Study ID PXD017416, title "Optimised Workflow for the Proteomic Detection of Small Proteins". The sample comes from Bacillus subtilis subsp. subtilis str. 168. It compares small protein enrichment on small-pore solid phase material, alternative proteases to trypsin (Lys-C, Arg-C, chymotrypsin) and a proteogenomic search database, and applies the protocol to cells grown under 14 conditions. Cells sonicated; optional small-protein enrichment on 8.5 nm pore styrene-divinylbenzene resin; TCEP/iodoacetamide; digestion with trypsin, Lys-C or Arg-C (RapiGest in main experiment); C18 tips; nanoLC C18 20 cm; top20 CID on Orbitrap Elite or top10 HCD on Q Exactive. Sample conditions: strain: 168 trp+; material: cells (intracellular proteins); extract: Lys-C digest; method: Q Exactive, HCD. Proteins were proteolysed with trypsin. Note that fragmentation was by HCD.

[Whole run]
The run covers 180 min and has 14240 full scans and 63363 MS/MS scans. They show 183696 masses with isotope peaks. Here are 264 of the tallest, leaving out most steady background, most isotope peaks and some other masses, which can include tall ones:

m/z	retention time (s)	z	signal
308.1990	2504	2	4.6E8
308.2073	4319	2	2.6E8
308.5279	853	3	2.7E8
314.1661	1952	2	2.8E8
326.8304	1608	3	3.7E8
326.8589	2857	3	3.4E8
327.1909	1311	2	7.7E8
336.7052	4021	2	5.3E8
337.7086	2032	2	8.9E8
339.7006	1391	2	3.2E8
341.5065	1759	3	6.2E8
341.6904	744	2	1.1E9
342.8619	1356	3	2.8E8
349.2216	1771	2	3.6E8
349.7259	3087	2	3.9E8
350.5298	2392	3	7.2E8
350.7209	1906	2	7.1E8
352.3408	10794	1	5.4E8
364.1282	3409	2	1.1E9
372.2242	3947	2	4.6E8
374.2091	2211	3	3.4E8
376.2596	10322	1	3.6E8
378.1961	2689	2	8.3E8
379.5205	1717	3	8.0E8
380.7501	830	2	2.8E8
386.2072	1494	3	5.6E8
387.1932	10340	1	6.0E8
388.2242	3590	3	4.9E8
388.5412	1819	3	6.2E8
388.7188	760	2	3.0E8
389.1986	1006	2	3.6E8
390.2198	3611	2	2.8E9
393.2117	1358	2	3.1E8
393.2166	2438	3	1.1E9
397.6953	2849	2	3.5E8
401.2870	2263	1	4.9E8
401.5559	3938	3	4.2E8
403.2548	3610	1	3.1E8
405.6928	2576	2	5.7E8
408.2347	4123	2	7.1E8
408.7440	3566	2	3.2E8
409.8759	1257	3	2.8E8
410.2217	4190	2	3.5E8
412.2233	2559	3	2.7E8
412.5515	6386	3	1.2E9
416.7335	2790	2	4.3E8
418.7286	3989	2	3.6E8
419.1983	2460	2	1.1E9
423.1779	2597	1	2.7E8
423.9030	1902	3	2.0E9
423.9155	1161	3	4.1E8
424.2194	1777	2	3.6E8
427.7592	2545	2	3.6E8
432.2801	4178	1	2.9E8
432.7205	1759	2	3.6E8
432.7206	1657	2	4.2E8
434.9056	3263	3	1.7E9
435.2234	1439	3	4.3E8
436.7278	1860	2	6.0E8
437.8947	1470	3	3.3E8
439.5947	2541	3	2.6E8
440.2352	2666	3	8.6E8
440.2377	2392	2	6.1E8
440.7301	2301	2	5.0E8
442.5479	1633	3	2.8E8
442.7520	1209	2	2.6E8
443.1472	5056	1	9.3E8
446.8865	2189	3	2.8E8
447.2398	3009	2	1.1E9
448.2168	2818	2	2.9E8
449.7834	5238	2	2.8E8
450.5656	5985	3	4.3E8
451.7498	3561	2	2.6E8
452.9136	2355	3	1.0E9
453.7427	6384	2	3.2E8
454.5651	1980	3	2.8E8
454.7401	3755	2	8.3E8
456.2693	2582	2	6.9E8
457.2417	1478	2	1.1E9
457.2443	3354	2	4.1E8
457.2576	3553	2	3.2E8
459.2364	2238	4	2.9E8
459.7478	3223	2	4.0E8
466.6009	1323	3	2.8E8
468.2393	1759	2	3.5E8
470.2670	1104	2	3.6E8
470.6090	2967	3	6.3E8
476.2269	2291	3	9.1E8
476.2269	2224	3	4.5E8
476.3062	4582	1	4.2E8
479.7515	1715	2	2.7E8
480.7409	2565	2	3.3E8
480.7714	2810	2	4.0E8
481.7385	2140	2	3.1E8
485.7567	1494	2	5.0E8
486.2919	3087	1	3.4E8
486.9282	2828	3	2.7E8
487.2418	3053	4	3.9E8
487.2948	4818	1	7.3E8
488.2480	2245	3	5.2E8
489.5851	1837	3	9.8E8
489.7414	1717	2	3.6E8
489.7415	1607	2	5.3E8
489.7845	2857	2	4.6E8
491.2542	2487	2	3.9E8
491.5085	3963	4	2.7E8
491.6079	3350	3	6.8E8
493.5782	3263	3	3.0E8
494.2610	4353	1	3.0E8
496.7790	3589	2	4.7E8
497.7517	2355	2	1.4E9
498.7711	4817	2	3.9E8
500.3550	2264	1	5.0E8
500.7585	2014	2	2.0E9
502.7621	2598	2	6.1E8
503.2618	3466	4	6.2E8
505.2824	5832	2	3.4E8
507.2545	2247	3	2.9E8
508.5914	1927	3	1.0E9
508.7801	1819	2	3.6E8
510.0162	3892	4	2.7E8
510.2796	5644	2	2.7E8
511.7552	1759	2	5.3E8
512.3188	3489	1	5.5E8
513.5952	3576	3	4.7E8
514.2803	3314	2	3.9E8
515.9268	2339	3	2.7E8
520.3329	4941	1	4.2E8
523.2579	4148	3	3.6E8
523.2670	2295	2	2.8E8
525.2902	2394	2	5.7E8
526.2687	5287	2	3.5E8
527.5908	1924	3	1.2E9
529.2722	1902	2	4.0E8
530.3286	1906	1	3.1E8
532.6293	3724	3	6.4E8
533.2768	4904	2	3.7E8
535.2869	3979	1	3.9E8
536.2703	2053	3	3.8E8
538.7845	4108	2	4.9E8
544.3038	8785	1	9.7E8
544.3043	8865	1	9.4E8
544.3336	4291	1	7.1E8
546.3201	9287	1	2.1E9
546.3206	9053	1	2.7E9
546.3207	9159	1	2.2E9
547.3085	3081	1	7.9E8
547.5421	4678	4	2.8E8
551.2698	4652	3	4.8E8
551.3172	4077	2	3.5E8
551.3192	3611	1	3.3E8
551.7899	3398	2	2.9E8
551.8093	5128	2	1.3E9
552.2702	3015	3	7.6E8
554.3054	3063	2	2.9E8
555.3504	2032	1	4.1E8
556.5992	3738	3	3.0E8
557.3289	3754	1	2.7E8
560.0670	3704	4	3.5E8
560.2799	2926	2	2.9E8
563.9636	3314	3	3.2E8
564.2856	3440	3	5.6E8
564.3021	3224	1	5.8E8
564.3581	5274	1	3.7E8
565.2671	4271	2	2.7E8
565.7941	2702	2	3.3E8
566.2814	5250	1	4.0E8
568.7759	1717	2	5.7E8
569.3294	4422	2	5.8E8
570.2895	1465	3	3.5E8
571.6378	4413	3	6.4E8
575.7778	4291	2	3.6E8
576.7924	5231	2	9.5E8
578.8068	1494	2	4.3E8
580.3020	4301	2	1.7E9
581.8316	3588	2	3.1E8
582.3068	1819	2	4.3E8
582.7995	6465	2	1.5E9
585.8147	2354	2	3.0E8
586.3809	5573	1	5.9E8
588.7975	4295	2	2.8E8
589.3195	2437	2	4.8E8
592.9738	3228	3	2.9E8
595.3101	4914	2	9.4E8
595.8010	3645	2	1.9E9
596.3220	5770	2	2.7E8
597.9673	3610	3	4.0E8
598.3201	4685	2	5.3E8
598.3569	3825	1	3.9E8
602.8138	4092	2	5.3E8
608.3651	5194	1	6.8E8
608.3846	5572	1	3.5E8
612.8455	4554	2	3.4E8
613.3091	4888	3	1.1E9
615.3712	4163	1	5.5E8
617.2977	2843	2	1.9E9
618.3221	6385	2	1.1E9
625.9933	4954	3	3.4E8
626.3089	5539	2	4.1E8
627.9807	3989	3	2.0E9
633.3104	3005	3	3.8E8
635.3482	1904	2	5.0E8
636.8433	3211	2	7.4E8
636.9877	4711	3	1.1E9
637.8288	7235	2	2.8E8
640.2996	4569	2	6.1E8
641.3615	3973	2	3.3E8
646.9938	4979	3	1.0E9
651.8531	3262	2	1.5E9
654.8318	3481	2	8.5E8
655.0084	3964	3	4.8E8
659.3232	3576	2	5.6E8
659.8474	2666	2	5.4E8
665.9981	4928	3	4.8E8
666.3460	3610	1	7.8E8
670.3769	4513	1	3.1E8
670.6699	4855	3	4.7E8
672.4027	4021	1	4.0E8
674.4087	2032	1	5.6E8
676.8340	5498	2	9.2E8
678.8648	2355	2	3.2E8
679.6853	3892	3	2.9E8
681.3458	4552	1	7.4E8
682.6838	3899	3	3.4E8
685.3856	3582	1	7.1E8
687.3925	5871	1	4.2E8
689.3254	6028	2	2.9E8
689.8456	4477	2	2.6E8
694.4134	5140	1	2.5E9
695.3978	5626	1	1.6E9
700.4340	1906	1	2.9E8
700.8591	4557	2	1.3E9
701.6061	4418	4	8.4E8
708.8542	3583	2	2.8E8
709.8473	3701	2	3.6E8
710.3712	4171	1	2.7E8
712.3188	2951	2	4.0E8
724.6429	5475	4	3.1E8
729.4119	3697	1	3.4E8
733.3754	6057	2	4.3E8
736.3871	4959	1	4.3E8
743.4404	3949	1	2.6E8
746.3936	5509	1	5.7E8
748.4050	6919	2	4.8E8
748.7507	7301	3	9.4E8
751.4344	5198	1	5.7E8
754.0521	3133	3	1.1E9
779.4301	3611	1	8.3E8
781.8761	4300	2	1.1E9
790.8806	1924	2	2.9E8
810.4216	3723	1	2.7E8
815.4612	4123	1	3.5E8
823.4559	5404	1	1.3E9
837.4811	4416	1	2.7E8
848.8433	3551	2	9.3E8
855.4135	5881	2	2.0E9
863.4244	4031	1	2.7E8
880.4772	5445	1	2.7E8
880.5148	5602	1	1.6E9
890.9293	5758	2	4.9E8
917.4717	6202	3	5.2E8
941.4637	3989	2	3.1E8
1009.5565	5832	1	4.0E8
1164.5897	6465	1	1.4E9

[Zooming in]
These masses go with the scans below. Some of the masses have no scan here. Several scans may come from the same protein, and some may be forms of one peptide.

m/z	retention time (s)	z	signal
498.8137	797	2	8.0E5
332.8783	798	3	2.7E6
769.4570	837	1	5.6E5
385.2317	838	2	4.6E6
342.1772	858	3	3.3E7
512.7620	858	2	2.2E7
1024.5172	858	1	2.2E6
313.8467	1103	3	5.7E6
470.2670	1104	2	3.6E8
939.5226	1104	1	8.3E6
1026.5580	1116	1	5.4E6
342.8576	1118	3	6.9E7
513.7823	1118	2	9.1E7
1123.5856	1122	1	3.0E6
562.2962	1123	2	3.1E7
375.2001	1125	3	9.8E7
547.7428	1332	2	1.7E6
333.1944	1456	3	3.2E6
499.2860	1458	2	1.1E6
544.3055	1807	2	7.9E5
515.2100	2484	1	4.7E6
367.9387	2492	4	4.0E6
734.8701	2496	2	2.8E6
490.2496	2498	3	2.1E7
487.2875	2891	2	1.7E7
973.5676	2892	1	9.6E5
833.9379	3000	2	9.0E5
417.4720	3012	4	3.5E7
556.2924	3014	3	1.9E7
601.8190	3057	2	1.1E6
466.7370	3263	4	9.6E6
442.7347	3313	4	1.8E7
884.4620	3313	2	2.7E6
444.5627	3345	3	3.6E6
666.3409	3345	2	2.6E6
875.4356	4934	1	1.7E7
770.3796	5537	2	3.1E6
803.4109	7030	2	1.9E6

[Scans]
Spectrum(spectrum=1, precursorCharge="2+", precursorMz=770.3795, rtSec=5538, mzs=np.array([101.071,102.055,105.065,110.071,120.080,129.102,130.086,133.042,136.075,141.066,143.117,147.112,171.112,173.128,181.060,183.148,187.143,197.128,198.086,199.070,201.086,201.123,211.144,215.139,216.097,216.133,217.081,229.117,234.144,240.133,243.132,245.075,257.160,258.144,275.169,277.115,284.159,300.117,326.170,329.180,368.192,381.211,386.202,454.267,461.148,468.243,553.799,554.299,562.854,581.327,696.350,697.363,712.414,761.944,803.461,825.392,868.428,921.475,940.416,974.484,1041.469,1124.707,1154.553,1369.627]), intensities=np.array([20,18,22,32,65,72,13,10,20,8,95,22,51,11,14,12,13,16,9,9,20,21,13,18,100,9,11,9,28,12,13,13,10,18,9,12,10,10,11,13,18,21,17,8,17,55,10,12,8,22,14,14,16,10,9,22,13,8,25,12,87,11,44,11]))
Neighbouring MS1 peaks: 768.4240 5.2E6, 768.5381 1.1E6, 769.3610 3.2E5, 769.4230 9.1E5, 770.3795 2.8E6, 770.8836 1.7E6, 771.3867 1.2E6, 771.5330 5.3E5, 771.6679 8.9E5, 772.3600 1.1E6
Peak annotations: 216.097 [internal SQ] | 143.117 [a2] | 1041.469 [y9] | 129.102 [y1-H2O] | 120.080 [Imm-F] | 468.243 [y4] | 171.112 [b2] | 1154.553 [y10] | 234.144 [y2] | 940.416 [y8] | 825.392 [y7] | 147.112 [y1] | 581.327 [y5] | 381.211 [y3] | 201.123 [internal IS] | 101.071 [Imm-Q] | 368.192 [b4-H2O] | 215.139 [internal IT] | 102.055 [Imm-E] | 258.144 [b3] | 386.202 [b4] | 461.148 [internal TDED] | 197.128 [internal IT-H2O] | 696.350 [y6] | 130.086 [y1-NH3] | 329.180 [internal ISQ] | 187.143 [internal IT-CO] | 245.075 [internal DE] | 240.133 [b3-H2O] | 173.128 [internal IS-CO] | 217.081 [internal TD] | 199.070 [internal TD-H2O] | 229.117 [internal DI] | 198.086 [internal SQ-H2O] | 216.133 [y2-H2O]
Shortlist: {"GISQITDEDISFSK": "99%"}

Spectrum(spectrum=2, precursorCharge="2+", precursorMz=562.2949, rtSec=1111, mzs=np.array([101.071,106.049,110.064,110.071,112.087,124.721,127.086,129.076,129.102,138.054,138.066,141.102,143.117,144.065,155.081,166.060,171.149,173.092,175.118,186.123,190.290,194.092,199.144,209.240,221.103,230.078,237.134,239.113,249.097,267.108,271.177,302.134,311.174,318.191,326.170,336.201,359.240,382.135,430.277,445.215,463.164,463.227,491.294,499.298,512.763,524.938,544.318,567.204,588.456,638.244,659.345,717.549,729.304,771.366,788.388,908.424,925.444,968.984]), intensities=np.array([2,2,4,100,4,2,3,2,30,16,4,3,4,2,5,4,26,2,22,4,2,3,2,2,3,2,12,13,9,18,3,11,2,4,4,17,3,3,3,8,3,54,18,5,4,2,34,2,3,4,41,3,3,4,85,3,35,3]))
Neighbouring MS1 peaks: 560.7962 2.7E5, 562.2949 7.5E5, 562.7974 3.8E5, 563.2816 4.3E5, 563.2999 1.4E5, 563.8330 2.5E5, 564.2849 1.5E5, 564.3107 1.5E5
Peak annotations: 110.071 [Imm-H] | 788.388 [y7] | 463.227 [y8++] | 659.345 [y6] | 925.444 [y8] | 544.318 [y5] | 171.149 [a2] | 175.118 [y1] | 267.108 [internal HE] | 336.201 [b3] | 239.113 [internal HE-CO] | 237.134 [internal VH] | 249.097 [internal HE-H2O] | 512.763 [y9++] | 318.191 [b3-H2O] | 771.366 [y7-NH3] | 112.087 [Imm-R-NH3] | 430.277 [y4] | 271.177 [y2-NH3] | 908.424 [y8-NH3] | 359.240 [y3] | 382.135 [internal HED] | 199.144 [b2] | 230.078 [internal DN]
Shortlist: {"VVHEDNAAIR": "99%"}

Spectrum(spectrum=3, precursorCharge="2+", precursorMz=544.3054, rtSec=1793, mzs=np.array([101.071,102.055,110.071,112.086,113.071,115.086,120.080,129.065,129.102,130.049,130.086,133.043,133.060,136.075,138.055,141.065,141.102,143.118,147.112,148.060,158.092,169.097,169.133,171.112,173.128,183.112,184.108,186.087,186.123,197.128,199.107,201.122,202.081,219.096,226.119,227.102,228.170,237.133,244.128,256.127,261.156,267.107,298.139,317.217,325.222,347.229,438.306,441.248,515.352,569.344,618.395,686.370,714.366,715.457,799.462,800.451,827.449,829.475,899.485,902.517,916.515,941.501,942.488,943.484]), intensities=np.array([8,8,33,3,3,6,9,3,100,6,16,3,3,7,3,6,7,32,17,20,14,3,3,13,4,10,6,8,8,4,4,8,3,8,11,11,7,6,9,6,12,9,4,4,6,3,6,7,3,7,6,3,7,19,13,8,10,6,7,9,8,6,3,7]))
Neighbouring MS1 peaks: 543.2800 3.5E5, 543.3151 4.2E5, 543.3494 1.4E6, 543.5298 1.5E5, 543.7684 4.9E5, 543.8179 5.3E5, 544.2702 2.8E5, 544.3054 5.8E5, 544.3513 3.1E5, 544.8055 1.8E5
Peak annotations: 129.102 [y1-H2O] | 147.112 [y1] | 130.086 [y1-NH3] | 158.092 [a2] | 799.462 [a8] | 261.156 [y2] | 827.449 [b8] | 244.128 [y2-NH3] | 902.517 [y8] | 186.087 [b2] | 714.366 [b7] | 941.501 [b9] | 686.370 [a7] | 112.086 [Imm-R-NH3]
Shortlist: {"NAAIRGMINK": "60%"}

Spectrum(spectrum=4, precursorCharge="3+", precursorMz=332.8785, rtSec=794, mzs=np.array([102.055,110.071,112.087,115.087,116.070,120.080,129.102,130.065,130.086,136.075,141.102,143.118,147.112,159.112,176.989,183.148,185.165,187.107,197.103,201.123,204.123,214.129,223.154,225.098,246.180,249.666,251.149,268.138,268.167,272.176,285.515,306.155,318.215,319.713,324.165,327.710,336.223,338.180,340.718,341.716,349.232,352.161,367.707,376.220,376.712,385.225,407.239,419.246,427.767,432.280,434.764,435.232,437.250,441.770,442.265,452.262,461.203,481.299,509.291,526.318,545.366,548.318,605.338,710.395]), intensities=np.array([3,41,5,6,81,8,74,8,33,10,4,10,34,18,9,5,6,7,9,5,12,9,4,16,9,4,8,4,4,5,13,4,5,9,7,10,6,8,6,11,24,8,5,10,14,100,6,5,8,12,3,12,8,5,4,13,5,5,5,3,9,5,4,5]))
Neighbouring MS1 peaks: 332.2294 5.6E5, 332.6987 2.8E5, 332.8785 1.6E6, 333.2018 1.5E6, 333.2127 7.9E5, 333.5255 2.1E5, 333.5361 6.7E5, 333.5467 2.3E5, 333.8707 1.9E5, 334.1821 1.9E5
Peak annotations: 385.225 [y7++] | 129.102 [y1-H2O] | 110.071 [Imm-H] | 147.112 [y1] | 130.086 [y1-NH3] | 376.712 [y7-NH3++] | 452.262 [b4] | 435.232 [b4-NH3] | 432.280 [y4] | 341.716 [y6++] | 376.220 [b7++] | 545.366 [y5] | 246.180 [y2] | 437.250 [internal VSHL] | 338.180 [internal SHL] | 324.165 [internal VSH] | 367.707 [b7-NH3++] | 548.318 [b5-NH3] | 306.155 [internal VSH-H2O] | 434.764 [y8++]
Shortlist: {"KVSHLVSVK": "99%"}

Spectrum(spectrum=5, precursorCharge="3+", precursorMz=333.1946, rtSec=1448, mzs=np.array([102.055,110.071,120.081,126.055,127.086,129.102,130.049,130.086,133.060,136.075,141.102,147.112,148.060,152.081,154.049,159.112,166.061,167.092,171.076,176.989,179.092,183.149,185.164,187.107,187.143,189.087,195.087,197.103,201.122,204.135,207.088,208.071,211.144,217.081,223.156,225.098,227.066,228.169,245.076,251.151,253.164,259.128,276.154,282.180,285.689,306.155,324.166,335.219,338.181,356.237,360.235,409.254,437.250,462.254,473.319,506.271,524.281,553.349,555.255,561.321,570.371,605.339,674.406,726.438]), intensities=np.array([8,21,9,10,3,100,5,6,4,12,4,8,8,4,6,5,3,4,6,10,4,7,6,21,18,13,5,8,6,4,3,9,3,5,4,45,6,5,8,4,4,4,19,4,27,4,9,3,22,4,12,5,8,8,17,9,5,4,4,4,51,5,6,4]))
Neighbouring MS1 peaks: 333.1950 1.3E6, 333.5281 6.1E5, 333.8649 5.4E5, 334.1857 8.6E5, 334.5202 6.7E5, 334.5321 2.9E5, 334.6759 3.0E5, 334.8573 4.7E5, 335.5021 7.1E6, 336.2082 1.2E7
Peak annotations: 187.107 [b2] | 110.071 [Imm-H] | 276.154 [y2] | 324.166 [b3] | 148.060 [y1] | 102.055 [Imm-E] | 437.250 [b4] | 462.254 [y4] | 674.406 [y6] | 159.112 [a2] | 409.254 [a4] | 130.049 [y1-H2O] | 605.339 [b6-H2O] | 561.321 [y5] | 259.128 [y2-NH3] | 306.155 [b3-H2O]
Shortlist: {"VSHLVSVKE": "99%"}

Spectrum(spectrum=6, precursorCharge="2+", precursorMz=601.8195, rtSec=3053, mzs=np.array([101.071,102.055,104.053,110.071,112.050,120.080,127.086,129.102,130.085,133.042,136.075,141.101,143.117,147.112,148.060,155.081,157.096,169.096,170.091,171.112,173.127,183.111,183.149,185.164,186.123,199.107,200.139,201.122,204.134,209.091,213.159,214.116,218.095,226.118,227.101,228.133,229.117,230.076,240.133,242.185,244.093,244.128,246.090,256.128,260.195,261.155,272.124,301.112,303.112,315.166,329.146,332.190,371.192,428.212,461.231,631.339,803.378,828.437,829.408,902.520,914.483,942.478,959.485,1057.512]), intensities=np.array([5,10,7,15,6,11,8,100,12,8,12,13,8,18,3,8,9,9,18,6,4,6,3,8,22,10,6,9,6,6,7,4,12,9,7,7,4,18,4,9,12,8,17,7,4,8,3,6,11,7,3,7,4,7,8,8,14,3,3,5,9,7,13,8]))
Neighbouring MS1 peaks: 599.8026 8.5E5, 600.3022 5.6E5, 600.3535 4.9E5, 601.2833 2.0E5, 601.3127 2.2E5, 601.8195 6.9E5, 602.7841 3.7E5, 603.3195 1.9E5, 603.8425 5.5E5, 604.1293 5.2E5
Peak annotations: 129.102 [y1-H2O] | 230.076 [b2] | 147.112 [y1] | 130.085 [y1-NH3] | 914.483 [a9] | 261.155 [y2] | 244.128 [y2-NH3] | 942.478 [b9] | 104.053 [Imm-M] | 301.112 [b3] | 902.520 [y8]
Shortlist: {"DNAAIRGMINK": "85%"}

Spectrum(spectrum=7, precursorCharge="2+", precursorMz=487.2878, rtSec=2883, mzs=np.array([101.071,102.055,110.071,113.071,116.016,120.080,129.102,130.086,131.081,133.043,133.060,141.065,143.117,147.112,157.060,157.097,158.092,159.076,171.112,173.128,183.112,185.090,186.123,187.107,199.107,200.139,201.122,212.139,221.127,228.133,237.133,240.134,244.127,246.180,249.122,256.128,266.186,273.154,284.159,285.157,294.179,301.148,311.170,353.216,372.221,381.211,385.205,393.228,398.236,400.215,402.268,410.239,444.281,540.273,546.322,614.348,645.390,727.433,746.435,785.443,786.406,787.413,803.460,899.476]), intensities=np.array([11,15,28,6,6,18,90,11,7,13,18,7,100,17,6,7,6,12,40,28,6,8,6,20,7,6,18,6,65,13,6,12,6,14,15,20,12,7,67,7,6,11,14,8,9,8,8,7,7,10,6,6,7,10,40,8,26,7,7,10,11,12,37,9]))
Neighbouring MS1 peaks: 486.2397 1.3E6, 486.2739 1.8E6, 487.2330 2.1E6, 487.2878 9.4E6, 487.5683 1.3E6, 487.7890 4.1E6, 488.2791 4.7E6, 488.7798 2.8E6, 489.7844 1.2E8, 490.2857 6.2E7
Peak annotations: 143.117 [a2] | 129.102 [y1-H2O] | 171.112 [b2] | 546.322 [y6] | 803.460 [y9] | 645.390 [y7] | 147.112 [y1] | 311.170 [b4-H2O] | 246.180 [y2] | 228.133 [b3] | 301.148 [internal VGSG] | 130.086 [y1-NH3] | 785.443 [y9-H2O] | 746.435 [y8] | 393.228 [y9-H2O++] | 200.139 [a3] | 410.239 [b5-H2O] | 244.127 [internal VGS] | 402.268 [y4]
Shortlist: {"GLGTVGSGVVK": "99%"}

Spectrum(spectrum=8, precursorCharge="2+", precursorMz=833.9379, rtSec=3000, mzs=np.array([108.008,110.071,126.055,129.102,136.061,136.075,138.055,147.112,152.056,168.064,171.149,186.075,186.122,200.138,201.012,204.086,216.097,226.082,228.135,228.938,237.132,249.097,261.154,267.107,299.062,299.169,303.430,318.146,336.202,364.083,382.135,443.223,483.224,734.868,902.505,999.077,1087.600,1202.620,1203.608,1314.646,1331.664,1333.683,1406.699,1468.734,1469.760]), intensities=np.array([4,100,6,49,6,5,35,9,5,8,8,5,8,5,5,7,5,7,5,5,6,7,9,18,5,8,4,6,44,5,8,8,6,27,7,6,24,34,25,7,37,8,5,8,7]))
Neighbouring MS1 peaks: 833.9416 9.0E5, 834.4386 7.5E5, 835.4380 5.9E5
Compared with scan 6, this peptide measures about 464.24 Da heavier. The peaks in common include that scan's y1 and y2. Shifted by that mass: scan 6's b9 to 1406.699 (b13 here).
Peak annotations: 110.071 [Imm-H] | 129.102 [y1-H2O] | 336.202 [b3] | 1331.664 [y12] | 1202.620 [y11] | 734.868 [y13++] | 1087.600 [y10] | 267.107 [internal HE] | 261.154 [y2] | 147.112 [y1] | 382.135 [internal HED] | 1468.734 [y13] | 171.149 [a2] | 1314.646 [y12-NH3] | 249.097 [internal HE-H2O] | 237.132 [internal VH] | 1406.699 [b13] | 228.135 [internal IN] | 200.138 [internal IN-CO]
Shortlist: {"VVHEDNAAIRGMINK": "90%"}

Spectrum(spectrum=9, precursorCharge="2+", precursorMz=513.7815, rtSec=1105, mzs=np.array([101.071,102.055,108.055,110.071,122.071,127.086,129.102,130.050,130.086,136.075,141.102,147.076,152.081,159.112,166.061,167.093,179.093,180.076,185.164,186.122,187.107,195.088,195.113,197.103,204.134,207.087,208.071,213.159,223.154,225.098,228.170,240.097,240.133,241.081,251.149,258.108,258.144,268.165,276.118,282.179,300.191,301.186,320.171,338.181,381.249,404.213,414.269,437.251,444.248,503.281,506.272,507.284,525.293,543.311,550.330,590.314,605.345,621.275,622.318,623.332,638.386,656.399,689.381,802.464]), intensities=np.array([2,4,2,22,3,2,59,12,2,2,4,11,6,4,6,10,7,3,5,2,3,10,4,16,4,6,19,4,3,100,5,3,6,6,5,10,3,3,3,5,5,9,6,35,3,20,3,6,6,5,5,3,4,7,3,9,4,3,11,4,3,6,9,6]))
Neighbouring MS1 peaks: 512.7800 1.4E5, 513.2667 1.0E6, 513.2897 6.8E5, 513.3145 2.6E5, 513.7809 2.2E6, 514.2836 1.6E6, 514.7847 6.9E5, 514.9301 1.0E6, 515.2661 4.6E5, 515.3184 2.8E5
Peak annotations: 225.098 [b2] | 338.181 [b3] | 110.071 [Imm-H] | 404.213 [y3] | 197.103 [a2] | 130.050 [y1-NH3] | 147.076 [y1] | 258.108 [y2-H2O] | 590.314 [y5] | 689.381 [y6] | 207.087 [b2-H2O] | 802.464 [y7] | 437.251 [b4] | 240.133 [internal KE-H2O] | 320.171 [b3-H2O] | 228.170 [internal VK] | 506.272 [b5-H2O] | 300.191 [internal LVS] | 282.179 [internal LVS-H2O] | 503.281 [y4] | 185.164 [internal LV-CO] | 251.149 [internal HL] | 213.159 [internal LV] | 159.112 [internal VS-CO] | 102.055 [Imm-E] | 223.154 [internal HL-CO] | 187.107 [internal VS] | 276.118 [y2] | 414.269 [internal VSVK] | 258.144 [internal KE] | 101.071 [Imm-Q]
Shortlist: {"SHLVSVKEQ": "99%"}

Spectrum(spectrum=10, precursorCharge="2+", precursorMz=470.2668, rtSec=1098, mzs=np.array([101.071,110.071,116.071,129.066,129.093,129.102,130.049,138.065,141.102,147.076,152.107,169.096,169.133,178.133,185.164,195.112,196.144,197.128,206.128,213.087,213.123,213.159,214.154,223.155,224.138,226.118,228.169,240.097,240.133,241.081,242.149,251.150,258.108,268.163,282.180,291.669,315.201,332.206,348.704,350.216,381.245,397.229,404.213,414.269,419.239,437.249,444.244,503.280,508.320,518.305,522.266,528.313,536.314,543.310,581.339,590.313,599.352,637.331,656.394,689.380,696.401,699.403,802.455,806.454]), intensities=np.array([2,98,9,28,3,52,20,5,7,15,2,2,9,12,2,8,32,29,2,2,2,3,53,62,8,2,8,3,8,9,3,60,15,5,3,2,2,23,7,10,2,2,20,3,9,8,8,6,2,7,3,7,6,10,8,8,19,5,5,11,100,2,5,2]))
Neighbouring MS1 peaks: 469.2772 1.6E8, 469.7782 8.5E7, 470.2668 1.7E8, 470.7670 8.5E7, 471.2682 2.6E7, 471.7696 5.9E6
Relative to scan 9, this peptide measures about 87.03 Da lighter. The peaks in common include that scan's y1, y3, y4, y5, y6 and y7. Shifted by that mass: scan 9's b3 to 251.150 (b2 here), b4 to 350.216 (b3 here).
Peak annotations: 110.071 [Imm-H] | 223.155 [a2] | 251.150 [b2] | 129.066 [y1-H2O] | 332.206 [b3-H2O] | 404.213 [y3] | 130.049 [y1-NH3] | 147.076 [y1] | 258.108 [y2-H2O] | 689.380 [y6] | 350.216 [b3] | 419.239 [b4-H2O] | 444.244 [internal SVKE] | 228.169 [internal VK] | 437.249 [b4] | 590.313 [y5] | 518.305 [b5-H2O] | 503.280 [y4] | 536.314 [b5] | 802.455 [y7] | 414.269 [internal VSVK] | 213.159 [internal LV] | 185.164 [internal LV-CO] | 101.071 [Imm-Q] | 315.201 [internal SVK] | 508.320 [a5] | 397.229 [b7++]
Shortlist: {"HLVSVKEQ": "99%"}

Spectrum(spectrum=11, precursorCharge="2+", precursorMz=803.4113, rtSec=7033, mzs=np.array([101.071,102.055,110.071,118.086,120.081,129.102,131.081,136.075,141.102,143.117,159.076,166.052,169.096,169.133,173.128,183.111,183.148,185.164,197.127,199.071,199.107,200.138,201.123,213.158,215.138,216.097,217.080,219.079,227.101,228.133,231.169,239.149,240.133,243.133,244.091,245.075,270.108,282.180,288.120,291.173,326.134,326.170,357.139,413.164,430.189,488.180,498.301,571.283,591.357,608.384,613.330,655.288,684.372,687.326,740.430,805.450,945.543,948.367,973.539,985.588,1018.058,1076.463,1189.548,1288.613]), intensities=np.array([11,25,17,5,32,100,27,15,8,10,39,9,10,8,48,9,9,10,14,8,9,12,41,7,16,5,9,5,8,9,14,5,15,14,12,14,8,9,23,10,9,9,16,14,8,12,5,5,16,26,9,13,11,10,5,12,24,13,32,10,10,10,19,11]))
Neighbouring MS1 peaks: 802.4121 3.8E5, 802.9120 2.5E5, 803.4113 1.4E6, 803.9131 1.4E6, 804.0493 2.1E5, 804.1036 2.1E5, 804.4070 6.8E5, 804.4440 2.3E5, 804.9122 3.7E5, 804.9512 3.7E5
Peak annotations: 159.076 [b2] | 131.081 [a2] | 102.055 [Imm-E] | 288.120 [b3] | 1189.548 [b12] | 357.139 [b4-H2O] | 231.169 [y2] | 948.367 [b10] | 488.180 [b5-H2O] | 244.091 [internal ADG] | 1288.613 [b13] | 101.071 [Imm-Q] | 1076.463 [b11] | 270.108 [b3-H2O] | 213.158 [y2-H2O] | 118.086 [y1]
Shortlist: {"SAESMADGAQKIVSLV": "99%"}

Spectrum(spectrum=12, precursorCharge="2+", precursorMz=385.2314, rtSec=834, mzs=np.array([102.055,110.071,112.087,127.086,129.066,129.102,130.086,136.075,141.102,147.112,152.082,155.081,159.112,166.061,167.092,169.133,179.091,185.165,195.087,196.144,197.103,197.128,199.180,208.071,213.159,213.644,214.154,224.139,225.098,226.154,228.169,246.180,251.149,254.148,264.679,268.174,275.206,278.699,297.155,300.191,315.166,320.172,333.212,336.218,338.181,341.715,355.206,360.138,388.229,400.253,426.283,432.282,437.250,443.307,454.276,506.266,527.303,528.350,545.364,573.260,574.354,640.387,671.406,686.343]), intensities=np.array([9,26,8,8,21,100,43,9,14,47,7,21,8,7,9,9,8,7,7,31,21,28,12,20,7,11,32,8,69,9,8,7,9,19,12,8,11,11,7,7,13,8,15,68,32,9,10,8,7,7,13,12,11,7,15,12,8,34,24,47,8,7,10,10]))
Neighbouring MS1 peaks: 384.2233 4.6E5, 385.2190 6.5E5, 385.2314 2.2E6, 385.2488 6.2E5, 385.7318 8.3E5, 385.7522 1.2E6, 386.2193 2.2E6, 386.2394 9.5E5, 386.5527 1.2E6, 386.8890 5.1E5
Relative to scan 4, the neutral mass is about 227.17 Da lighter. The peaks in common include that scan's y1, y2, y4, y5 and y6++. Shifted by that mass: scan 4's b4 to 225.098 (b2 here).
Peak annotations: 129.102 [y1-H2O] | 225.098 [b2] | 147.112 [y1] | 130.086 [y1-NH3] | 338.181 [b3] | 110.071 [Imm-H] | 545.364 [y5] | 197.103 [a2] | 333.212 [y3] | 506.266 [b5-H2O] | 432.282 [y4] | 437.250 [b4] | 341.715 [y6++] | 228.169 [y2-H2O] | 320.172 [b3-H2O] | 246.180 [y2] | 300.191 [internal LVS]
Shortlist: {"SHLVSVK": "99%"}

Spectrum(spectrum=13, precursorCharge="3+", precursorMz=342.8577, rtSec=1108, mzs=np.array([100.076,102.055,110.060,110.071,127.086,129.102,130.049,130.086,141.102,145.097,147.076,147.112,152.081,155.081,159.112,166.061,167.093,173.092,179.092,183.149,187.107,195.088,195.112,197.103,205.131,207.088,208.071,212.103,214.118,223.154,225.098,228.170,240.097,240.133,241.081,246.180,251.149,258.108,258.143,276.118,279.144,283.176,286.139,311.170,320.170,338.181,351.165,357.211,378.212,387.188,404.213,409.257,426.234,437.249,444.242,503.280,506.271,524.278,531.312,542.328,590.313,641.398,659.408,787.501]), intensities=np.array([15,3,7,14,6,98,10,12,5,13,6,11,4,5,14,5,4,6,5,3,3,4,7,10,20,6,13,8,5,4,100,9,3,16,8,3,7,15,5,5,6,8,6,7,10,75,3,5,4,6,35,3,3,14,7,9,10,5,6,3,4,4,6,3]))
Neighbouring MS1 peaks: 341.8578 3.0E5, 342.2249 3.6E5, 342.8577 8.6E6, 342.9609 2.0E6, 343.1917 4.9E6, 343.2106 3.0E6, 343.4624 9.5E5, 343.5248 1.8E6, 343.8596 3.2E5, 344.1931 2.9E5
The same neutral mass as scan 9, in a different charge state and at about the same time. Shared peaks include that scan's b2, b3, b4, y1, y2, y3, y4 and y5.
Peak annotations: 225.098 [b2] | 338.181 [b3] | 404.213 [y3] | 240.133 [internal KE-H2O] | 258.108 [y2-H2O] | 437.249 [b4] | 110.071 [Imm-H] | 159.112 [internal VS-CO] | 130.049 [y1-NH3] | 320.170 [b3-H2O] | 506.271 [b5-H2O] | 197.103 [a2] | 228.170 [internal VK] | 503.280 [y4] | 251.149 [internal HL] | 444.242 [internal SVKE] | 387.188 [y3-NH3] | 147.076 [y1] | 207.088 [b2-H2O] | 357.211 [internal VKE] | 524.278 [b5] | 276.118 [y2] | 258.143 [internal KE] | 223.154 [internal HL-CO] | 590.313 [y5] | 187.107 [internal VS] | 102.055 [Imm-E] | 409.257 [a4]
Shortlist: {"SHLVSVKEQ": "99%"}

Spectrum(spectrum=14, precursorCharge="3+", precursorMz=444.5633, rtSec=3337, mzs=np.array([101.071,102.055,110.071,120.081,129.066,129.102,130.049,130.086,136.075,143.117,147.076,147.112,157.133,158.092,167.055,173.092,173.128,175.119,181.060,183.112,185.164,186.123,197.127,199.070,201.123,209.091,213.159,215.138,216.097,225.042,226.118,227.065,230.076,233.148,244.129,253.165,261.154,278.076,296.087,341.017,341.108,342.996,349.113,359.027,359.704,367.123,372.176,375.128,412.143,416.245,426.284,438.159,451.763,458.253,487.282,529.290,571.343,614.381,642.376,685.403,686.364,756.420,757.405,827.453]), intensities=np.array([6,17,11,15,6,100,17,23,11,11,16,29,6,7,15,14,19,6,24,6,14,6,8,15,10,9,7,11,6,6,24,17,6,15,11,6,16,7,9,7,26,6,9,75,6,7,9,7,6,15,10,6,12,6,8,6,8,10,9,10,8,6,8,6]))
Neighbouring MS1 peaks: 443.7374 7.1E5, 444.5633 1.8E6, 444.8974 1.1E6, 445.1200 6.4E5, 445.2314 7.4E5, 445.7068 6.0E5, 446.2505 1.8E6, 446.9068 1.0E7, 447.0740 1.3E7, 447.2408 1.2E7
Peak annotations: 129.102 [y1-H2O] | 147.112 [y1] | 341.108 [b3-H2O] | 130.086 [y1-NH3] | 102.055 [a1] | 227.065 [b2-H2O] | 261.154 [y2] | 416.245 [y7++] | 451.763 [y8++] | 244.129 [y2-NH3] | 487.282 [y9++] | 458.253 [internal IRGM] | 412.143 [b4-H2O] | 359.704 [y6++]
Shortlist: {"EDNAAIRGMINK": "99%"}

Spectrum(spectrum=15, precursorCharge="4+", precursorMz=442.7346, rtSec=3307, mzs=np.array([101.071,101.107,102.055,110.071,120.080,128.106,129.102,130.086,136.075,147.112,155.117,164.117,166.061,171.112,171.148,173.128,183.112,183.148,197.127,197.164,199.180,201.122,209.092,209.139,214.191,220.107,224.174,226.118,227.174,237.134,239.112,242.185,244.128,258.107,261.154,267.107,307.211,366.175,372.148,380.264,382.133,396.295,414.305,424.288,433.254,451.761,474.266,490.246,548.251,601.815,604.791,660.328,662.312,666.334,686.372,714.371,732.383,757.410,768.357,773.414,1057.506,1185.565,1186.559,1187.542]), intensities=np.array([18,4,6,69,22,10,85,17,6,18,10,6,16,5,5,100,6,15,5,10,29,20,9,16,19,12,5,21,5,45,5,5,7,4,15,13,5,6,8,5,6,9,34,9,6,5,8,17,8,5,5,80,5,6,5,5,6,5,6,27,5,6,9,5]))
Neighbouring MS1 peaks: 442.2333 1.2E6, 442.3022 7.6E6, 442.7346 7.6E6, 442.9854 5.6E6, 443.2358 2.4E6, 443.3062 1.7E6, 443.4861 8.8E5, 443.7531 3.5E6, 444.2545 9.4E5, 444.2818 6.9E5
Against scan 14, the neutral mass is about 436.24 Da heavier. Recurring here: scan 14's y1, y2 and y8++.
Peak annotations: 173.128 [a2] | 129.102 [y1-H2O] | 110.071 [Imm-H] | 201.122 [b2] | 147.112 [y1] | 490.246 [y13+++] | 130.086 [y1-NH3] | 261.154 [y2] | 372.148 [internal DNAA] | 244.128 [y2-NH3] | 102.055 [Imm-E] | 183.112 [b2-H2O] | 666.334 [y12++] | 366.175 [internal VHE] | 382.133 [internal HED] | 601.815 [y11++] | 451.761 [y8++] | 101.107 [Imm-K]
Shortlist: {"TVVHEDNAAIRGMINK": "90%"}

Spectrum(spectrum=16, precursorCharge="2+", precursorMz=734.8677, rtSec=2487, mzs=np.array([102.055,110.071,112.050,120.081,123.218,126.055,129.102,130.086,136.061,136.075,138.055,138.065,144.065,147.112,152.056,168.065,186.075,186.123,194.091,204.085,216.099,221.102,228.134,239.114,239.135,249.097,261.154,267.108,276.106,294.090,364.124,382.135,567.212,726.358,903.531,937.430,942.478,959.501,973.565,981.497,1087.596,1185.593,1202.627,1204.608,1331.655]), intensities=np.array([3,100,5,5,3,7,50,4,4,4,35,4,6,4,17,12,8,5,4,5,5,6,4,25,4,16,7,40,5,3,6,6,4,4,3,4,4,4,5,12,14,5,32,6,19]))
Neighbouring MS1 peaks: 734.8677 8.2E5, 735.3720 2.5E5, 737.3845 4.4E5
Relative to scan 8, this peptide measures about 198.14 Da lighter. Shared peaks include scan 8's y1, y2, y10, y11 and y12.
Peak annotations: 110.071 [Imm-H] | 129.102 [y1-H2O] | 267.108 [b2] | 1202.627 [y11] | 239.114 [a2] | 1331.655 [y12] | 249.097 [b2-H2O] | 1087.596 [y10] | 261.154 [y2] | 382.135 [b3] | 364.124 [b3-H2O] | 1185.593 [y11-NH3] | 973.565 [y9] | 130.086 [y1-NH3] | 228.134 [internal IN] | 726.358 [parent-NH3++] | 567.212 [b5] | 147.112 [y1] | 102.055 [Imm-E]
Shortlist: {"HEDNAAIRGMINK": "99%"}

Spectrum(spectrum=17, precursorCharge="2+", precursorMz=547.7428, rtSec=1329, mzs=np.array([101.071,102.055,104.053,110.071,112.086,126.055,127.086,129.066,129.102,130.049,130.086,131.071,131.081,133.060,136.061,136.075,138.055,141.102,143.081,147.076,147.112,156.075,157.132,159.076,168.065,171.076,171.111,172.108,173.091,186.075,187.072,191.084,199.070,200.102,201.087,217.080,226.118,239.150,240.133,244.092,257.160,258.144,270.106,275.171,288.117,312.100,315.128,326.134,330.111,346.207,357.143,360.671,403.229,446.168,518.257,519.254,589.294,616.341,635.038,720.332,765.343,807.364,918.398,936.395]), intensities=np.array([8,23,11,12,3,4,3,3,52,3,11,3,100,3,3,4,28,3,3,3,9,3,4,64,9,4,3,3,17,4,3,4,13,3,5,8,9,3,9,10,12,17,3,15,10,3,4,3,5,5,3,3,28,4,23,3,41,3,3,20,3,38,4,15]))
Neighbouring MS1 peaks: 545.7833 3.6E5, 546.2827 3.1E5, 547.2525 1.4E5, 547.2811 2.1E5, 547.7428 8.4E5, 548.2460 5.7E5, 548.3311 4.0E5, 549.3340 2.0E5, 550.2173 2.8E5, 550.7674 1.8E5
Peak annotations: 131.081 [a2] | 159.076 [b2] | 129.102 [y1-H2O] | 589.294 [y6] | 807.364 [y8] | 403.229 [y4] | 102.055 [Imm-E] | 518.257 [y5] | 720.332 [y7] | 173.091 [internal AE-CO] | 258.144 [y2-NH3] | 275.171 [y2] | 199.070 [internal ES-H2O] | 257.160 [y2-H2O] | 130.086 [y1-NH3] | 104.053 [Imm-M] | 244.092 [internal ADG] | 288.117 [b3] | 147.112 [y1] | 217.080 [internal ES] | 101.071 [Imm-Q] | 346.207 [y3] | 201.087 [internal AE] | 315.128 [internal ADGA] | 918.398 [y9-H2O] | 129.066 [internal GA] | 187.072 [internal AD] | 357.143 [b4-H2O] | 172.108 [internal AQ-CO] | 270.106 [b3-H2O] | 200.102 [internal AQ] | 360.671 [y7++]
Shortlist: {"SAESMADGAQK": "99%"}

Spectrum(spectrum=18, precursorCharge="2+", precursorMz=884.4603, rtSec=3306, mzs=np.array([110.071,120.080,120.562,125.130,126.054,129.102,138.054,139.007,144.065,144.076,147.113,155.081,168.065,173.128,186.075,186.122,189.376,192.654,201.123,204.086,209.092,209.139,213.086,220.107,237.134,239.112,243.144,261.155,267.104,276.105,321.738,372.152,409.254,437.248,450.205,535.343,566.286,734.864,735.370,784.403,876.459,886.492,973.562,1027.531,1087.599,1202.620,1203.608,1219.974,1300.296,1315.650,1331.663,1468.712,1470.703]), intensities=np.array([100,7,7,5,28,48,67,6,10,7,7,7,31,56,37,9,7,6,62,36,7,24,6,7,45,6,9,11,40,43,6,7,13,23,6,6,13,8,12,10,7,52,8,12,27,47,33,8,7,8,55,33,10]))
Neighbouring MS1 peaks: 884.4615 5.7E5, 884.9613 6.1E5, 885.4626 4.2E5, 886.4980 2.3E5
The same neutral mass as scan 15, in a different charge state and at about the same time. Shared peaks include that scan's b2, y1 and y2.
Peak annotations: 110.071 [Imm-H] | 201.123 [b2] | 173.128 [a2] | 1331.663 [y12] | 129.102 [y1-H2O] | 1202.620 [y11] | 1468.712 [y13] | 1087.599 [y10] | 437.248 [b4] | 566.286 [b5] | 409.254 [a4] | 735.370 [y13++ 13C] | 261.155 [y2] | 784.403 [y14++] | 243.144 [y2-H2O] | 973.562 [y9] | 734.864 [y13++] | 372.152 [internal DNAA] | 147.113 [y1]
Shortlist: {"TVVHEDNAAIRGMINK": "99%"}

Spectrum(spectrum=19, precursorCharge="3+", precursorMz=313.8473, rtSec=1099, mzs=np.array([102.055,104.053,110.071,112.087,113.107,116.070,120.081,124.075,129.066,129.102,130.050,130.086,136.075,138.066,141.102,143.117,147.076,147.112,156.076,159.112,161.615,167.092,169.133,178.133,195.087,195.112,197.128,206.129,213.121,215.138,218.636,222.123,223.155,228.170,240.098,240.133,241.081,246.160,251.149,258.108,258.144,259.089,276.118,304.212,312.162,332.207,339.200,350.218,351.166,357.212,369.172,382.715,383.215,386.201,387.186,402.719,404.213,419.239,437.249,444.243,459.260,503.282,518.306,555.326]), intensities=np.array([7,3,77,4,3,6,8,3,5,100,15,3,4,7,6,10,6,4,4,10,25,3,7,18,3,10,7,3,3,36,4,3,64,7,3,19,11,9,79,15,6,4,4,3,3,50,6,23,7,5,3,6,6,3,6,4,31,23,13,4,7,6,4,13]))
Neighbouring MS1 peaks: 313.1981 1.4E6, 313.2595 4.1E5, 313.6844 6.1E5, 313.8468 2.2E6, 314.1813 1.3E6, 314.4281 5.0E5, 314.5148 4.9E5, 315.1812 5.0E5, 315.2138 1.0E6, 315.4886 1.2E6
Same neutral mass as scan 10, in a different charge state and at about the same time. Shared peaks include scan 10's b2, b3, b4, y1, y3 and y4.
Peak annotations: 251.149 [b2] | 110.071 [Imm-H] | 223.155 [a2] | 332.207 [b3-H2O] | 404.213 [y3] | 419.239 [b4-H2O] | 350.218 [b3] | 240.133 [internal KE-H2O] | 130.050 [y1-NH3] | 258.108 [y2-H2O] | 437.249 [b4] | 102.055 [Imm-E] | 228.170 [internal VK] | 503.282 [y4] | 387.186 [y3-NH3] | 147.076 [y1] | 258.144 [internal KE] | 339.200 [internal VKE-H2O] | 129.066 [y1-H2O] | 357.212 [internal VKE] | 276.118 [y2] | 518.306 [b5-H2O] | 444.243 [internal SVKE] | 259.089 [y2-NH3] | 386.201 [y3-H2O]
Shortlist: {"HLVSVKEQ": "99%"}

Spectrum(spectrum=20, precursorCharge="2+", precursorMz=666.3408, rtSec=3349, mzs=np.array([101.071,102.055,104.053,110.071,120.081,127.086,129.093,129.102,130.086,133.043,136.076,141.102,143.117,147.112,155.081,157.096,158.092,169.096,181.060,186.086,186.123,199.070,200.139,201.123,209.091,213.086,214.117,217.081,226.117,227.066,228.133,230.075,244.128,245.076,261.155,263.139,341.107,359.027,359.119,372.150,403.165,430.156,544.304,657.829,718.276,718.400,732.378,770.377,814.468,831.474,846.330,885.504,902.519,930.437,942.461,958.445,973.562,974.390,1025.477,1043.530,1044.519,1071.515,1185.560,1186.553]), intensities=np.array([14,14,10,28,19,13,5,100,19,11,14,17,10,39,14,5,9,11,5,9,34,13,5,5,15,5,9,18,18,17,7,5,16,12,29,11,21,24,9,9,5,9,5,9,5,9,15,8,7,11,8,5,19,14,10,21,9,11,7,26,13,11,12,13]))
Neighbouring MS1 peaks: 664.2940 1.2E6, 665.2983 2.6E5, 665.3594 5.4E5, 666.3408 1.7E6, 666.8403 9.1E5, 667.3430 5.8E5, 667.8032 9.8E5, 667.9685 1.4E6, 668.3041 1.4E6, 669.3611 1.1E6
Relative to scan 6, this peptide measures about 129.04 Da heavier. Shared peaks include that scan's y1, y2 and y8. Moved by the same mass: scan 6's b2 to 359.119 (b3 here), b3 to 430.156 (b4 here), b9 to 1071.515 (b10 here).
Peak annotations: 129.102 [y1-H2O] | 147.112 [y1] | 261.155 [y2] | 1043.530 [a10] | 341.107 [b3-H2O] | 958.445 [b9] | 130.086 [y1-NH3] | 902.519 [y8] | 217.081 [a2] | 227.066 [b2-H2O] | 244.128 [y2-NH3] | 102.055 [a1] | 930.437 [a9] | 1186.553 [b11 13C] | 1185.560 [b11] | 245.076 [b2] | 1071.515 [b10] | 831.474 [y7] | 104.053 [Imm-M] | 372.150 [internal DNAA] | 718.400 [y6] | 973.562 [y9] | 359.119 [b3] | 657.829 [parent-NH3++] | 430.156 [b4] | 770.377 [b7] | 885.504 [y8-NH3] | 544.304 [y10++]
Shortlist: {"EDNAAIRGMINK": "99%"}

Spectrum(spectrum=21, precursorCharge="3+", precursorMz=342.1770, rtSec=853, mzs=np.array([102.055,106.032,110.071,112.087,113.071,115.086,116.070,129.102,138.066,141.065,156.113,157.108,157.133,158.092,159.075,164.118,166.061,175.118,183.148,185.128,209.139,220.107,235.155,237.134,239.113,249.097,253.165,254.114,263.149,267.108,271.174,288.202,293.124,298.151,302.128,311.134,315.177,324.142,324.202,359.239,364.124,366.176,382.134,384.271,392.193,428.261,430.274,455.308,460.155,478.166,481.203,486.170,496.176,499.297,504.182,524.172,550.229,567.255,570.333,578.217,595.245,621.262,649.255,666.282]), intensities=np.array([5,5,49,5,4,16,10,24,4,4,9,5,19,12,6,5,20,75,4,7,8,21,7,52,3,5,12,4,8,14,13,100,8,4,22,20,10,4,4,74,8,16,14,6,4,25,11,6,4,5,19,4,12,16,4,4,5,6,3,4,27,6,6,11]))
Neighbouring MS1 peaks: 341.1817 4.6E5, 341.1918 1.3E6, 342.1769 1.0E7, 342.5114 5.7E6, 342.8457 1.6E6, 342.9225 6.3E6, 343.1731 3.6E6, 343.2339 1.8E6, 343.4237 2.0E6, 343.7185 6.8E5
Against scan 2, this peptide measures about 99.07 Da lighter. Recurring here: that scan's y1, y3 and y4. Moved by the same mass: that scan's b3 to 237.134 (b2 here).
Peak annotations: 288.202 [y2] | 175.118 [y1] | 359.239 [y3] | 237.134 [b2] | 110.071 [Imm-H] | 595.245 [b5] | 157.133 [internal AI-CO] | 481.203 [b4] | 366.176 [b3] | 382.134 [internal HED] | 267.108 [internal HE] | 271.174 [y2-NH3] | 158.092 [y1-NH3] | 496.176 [internal HEDN] | 430.274 [y4] | 666.282 [b6] | 364.124 [internal HED-H2O] | 209.139 [a2] | 185.128 [internal AI] | 649.255 [b6-NH3] | 249.097 [internal HE-H2O] | 157.108 [y1-H2O] | 112.087 [Imm-R-NH3] | 102.055 [Imm-E] | 578.217 [b5-NH3] | 239.113 [internal HE-CO]
Shortlist: {"VHEDNAAIR": "99%"}

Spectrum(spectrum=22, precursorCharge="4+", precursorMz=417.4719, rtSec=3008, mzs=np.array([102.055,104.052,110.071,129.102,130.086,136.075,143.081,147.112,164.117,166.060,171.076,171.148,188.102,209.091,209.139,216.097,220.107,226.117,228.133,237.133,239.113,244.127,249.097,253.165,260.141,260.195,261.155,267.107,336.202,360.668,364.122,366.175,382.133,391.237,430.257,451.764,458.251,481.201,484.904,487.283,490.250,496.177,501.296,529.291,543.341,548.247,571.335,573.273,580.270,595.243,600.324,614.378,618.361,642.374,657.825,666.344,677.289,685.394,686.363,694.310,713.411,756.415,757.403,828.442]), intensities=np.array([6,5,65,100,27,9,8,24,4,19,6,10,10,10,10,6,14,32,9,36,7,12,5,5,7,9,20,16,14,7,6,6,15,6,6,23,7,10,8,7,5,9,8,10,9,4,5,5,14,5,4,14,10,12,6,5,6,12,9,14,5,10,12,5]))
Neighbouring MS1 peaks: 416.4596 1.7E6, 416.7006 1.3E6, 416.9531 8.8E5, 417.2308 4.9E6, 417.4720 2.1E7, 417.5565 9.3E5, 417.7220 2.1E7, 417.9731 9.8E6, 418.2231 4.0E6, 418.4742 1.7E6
The same neutral mass as scan 8, at another charge and at about the same time. The peaks in common include that scan's b3, y1 and y2.
Peak annotations: 129.102 [y1-H2O] | 110.071 [Imm-H] | 130.086 [y1-NH3] | 147.112 [y1] | 451.764 [y8++] | 261.155 [y2] | 382.133 [internal HED] | 694.310 [b6] | 336.202 [b3] | 580.270 [b5] | 244.127 [y2-NH3] | 171.148 [a2] | 481.201 [internal VHED] | 496.177 [internal HEDN] | 487.283 [y9++] | 458.251 [internal IRGM] | 364.122 [internal HED-H2O] | 102.055 [Imm-E] | 677.289 [b6-NH3] | 657.825 [y12-NH3++] | 366.175 [internal VHE] | 666.344 [y12++] | 490.250 [y13+++] | 104.052 [Imm-M]
Shortlist: {"VVHEDNAAIRGMINK": "99%"}

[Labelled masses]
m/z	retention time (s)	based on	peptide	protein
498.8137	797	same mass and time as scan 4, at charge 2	KVSHLVSVK	rpmD
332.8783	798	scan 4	KVSHLVSVK	rpmD
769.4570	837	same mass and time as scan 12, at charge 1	SHLVSVK	rpmD
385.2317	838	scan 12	SHLVSVK	rpmD
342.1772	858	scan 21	VHEDNAAIR	rpmD
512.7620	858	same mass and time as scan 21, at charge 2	VHEDNAAIR	rpmD
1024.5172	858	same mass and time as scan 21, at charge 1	VHEDNAAIR	rpmD
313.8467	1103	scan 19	HLVSVKEQ	rpmD
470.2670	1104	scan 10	HLVSVKEQ	rpmD
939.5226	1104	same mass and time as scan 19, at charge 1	HLVSVKEQ	rpmD
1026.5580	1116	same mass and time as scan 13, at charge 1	SHLVSVKEQ	rpmD
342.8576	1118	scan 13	SHLVSVKEQ	rpmD
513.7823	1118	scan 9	SHLVSVKEQ	rpmD
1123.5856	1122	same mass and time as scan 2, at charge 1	VVHEDNAAIR	rpmD
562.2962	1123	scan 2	VVHEDNAAIR	rpmD
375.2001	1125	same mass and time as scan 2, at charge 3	VVHEDNAAIR	rpmD
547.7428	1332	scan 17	SAESMADGAQK	sucC
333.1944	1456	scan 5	VSHLVSVKE	rpmD
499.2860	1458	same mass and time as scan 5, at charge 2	VSHLVSVKE	rpmD
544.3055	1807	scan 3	NAAIRGMINK (uncertain)	rpmD, if the peptide is right
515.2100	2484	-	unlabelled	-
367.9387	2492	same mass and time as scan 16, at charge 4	HEDNAAIRGMINK	rpmD
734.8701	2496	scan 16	HEDNAAIRGMINK	rpmD
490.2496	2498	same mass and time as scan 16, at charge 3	HEDNAAIRGMINK	rpmD
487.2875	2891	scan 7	GLGTVGSGVVK	hom
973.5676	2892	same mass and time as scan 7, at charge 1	GLGTVGSGVVK	hom
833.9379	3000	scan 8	VVHEDNAAIRGMINK	rpmD
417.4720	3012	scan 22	VVHEDNAAIRGMINK	rpmD
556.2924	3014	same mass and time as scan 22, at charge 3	VVHEDNAAIRGMINK	rpmD
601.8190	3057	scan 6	DNAAIRGMINK	rpmD
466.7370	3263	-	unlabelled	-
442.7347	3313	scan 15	TVVHEDNAAIRGMINK	rpmD
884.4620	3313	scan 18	TVVHEDNAAIRGMINK	rpmD
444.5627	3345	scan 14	EDNAAIRGMINK	rpmD
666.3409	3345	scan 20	EDNAAIRGMINK	rpmD
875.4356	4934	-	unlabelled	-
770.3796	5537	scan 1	GISQITDEDISFSK	hom
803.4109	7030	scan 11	SAESMADGAQKIVSLV	sucC

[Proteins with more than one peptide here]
- Scans 1 and 7: 2 peptides of Homoserine dehydrogenase (hom, P19582). These scans cover residues 10-20 and 227-240 of its 433 residues.
- Scans 2, 4, 5, 6, 8, 9, 10, 12, 13, 14, 15, 16, 18, 19, 20, 21 and 22: 12 peptides of Large ribosomal subunit protein uL30 (rpmD, P19947). These scans cover residues 34-59 of its 59 residues. Scan 3 may belong here too.
- Scans 11 and 17: 2 peptides of Succinate--CoA ligase [ADP-forming] subunit beta (sucC, P80886). These scans cover residues 370-385 of its 385 residues.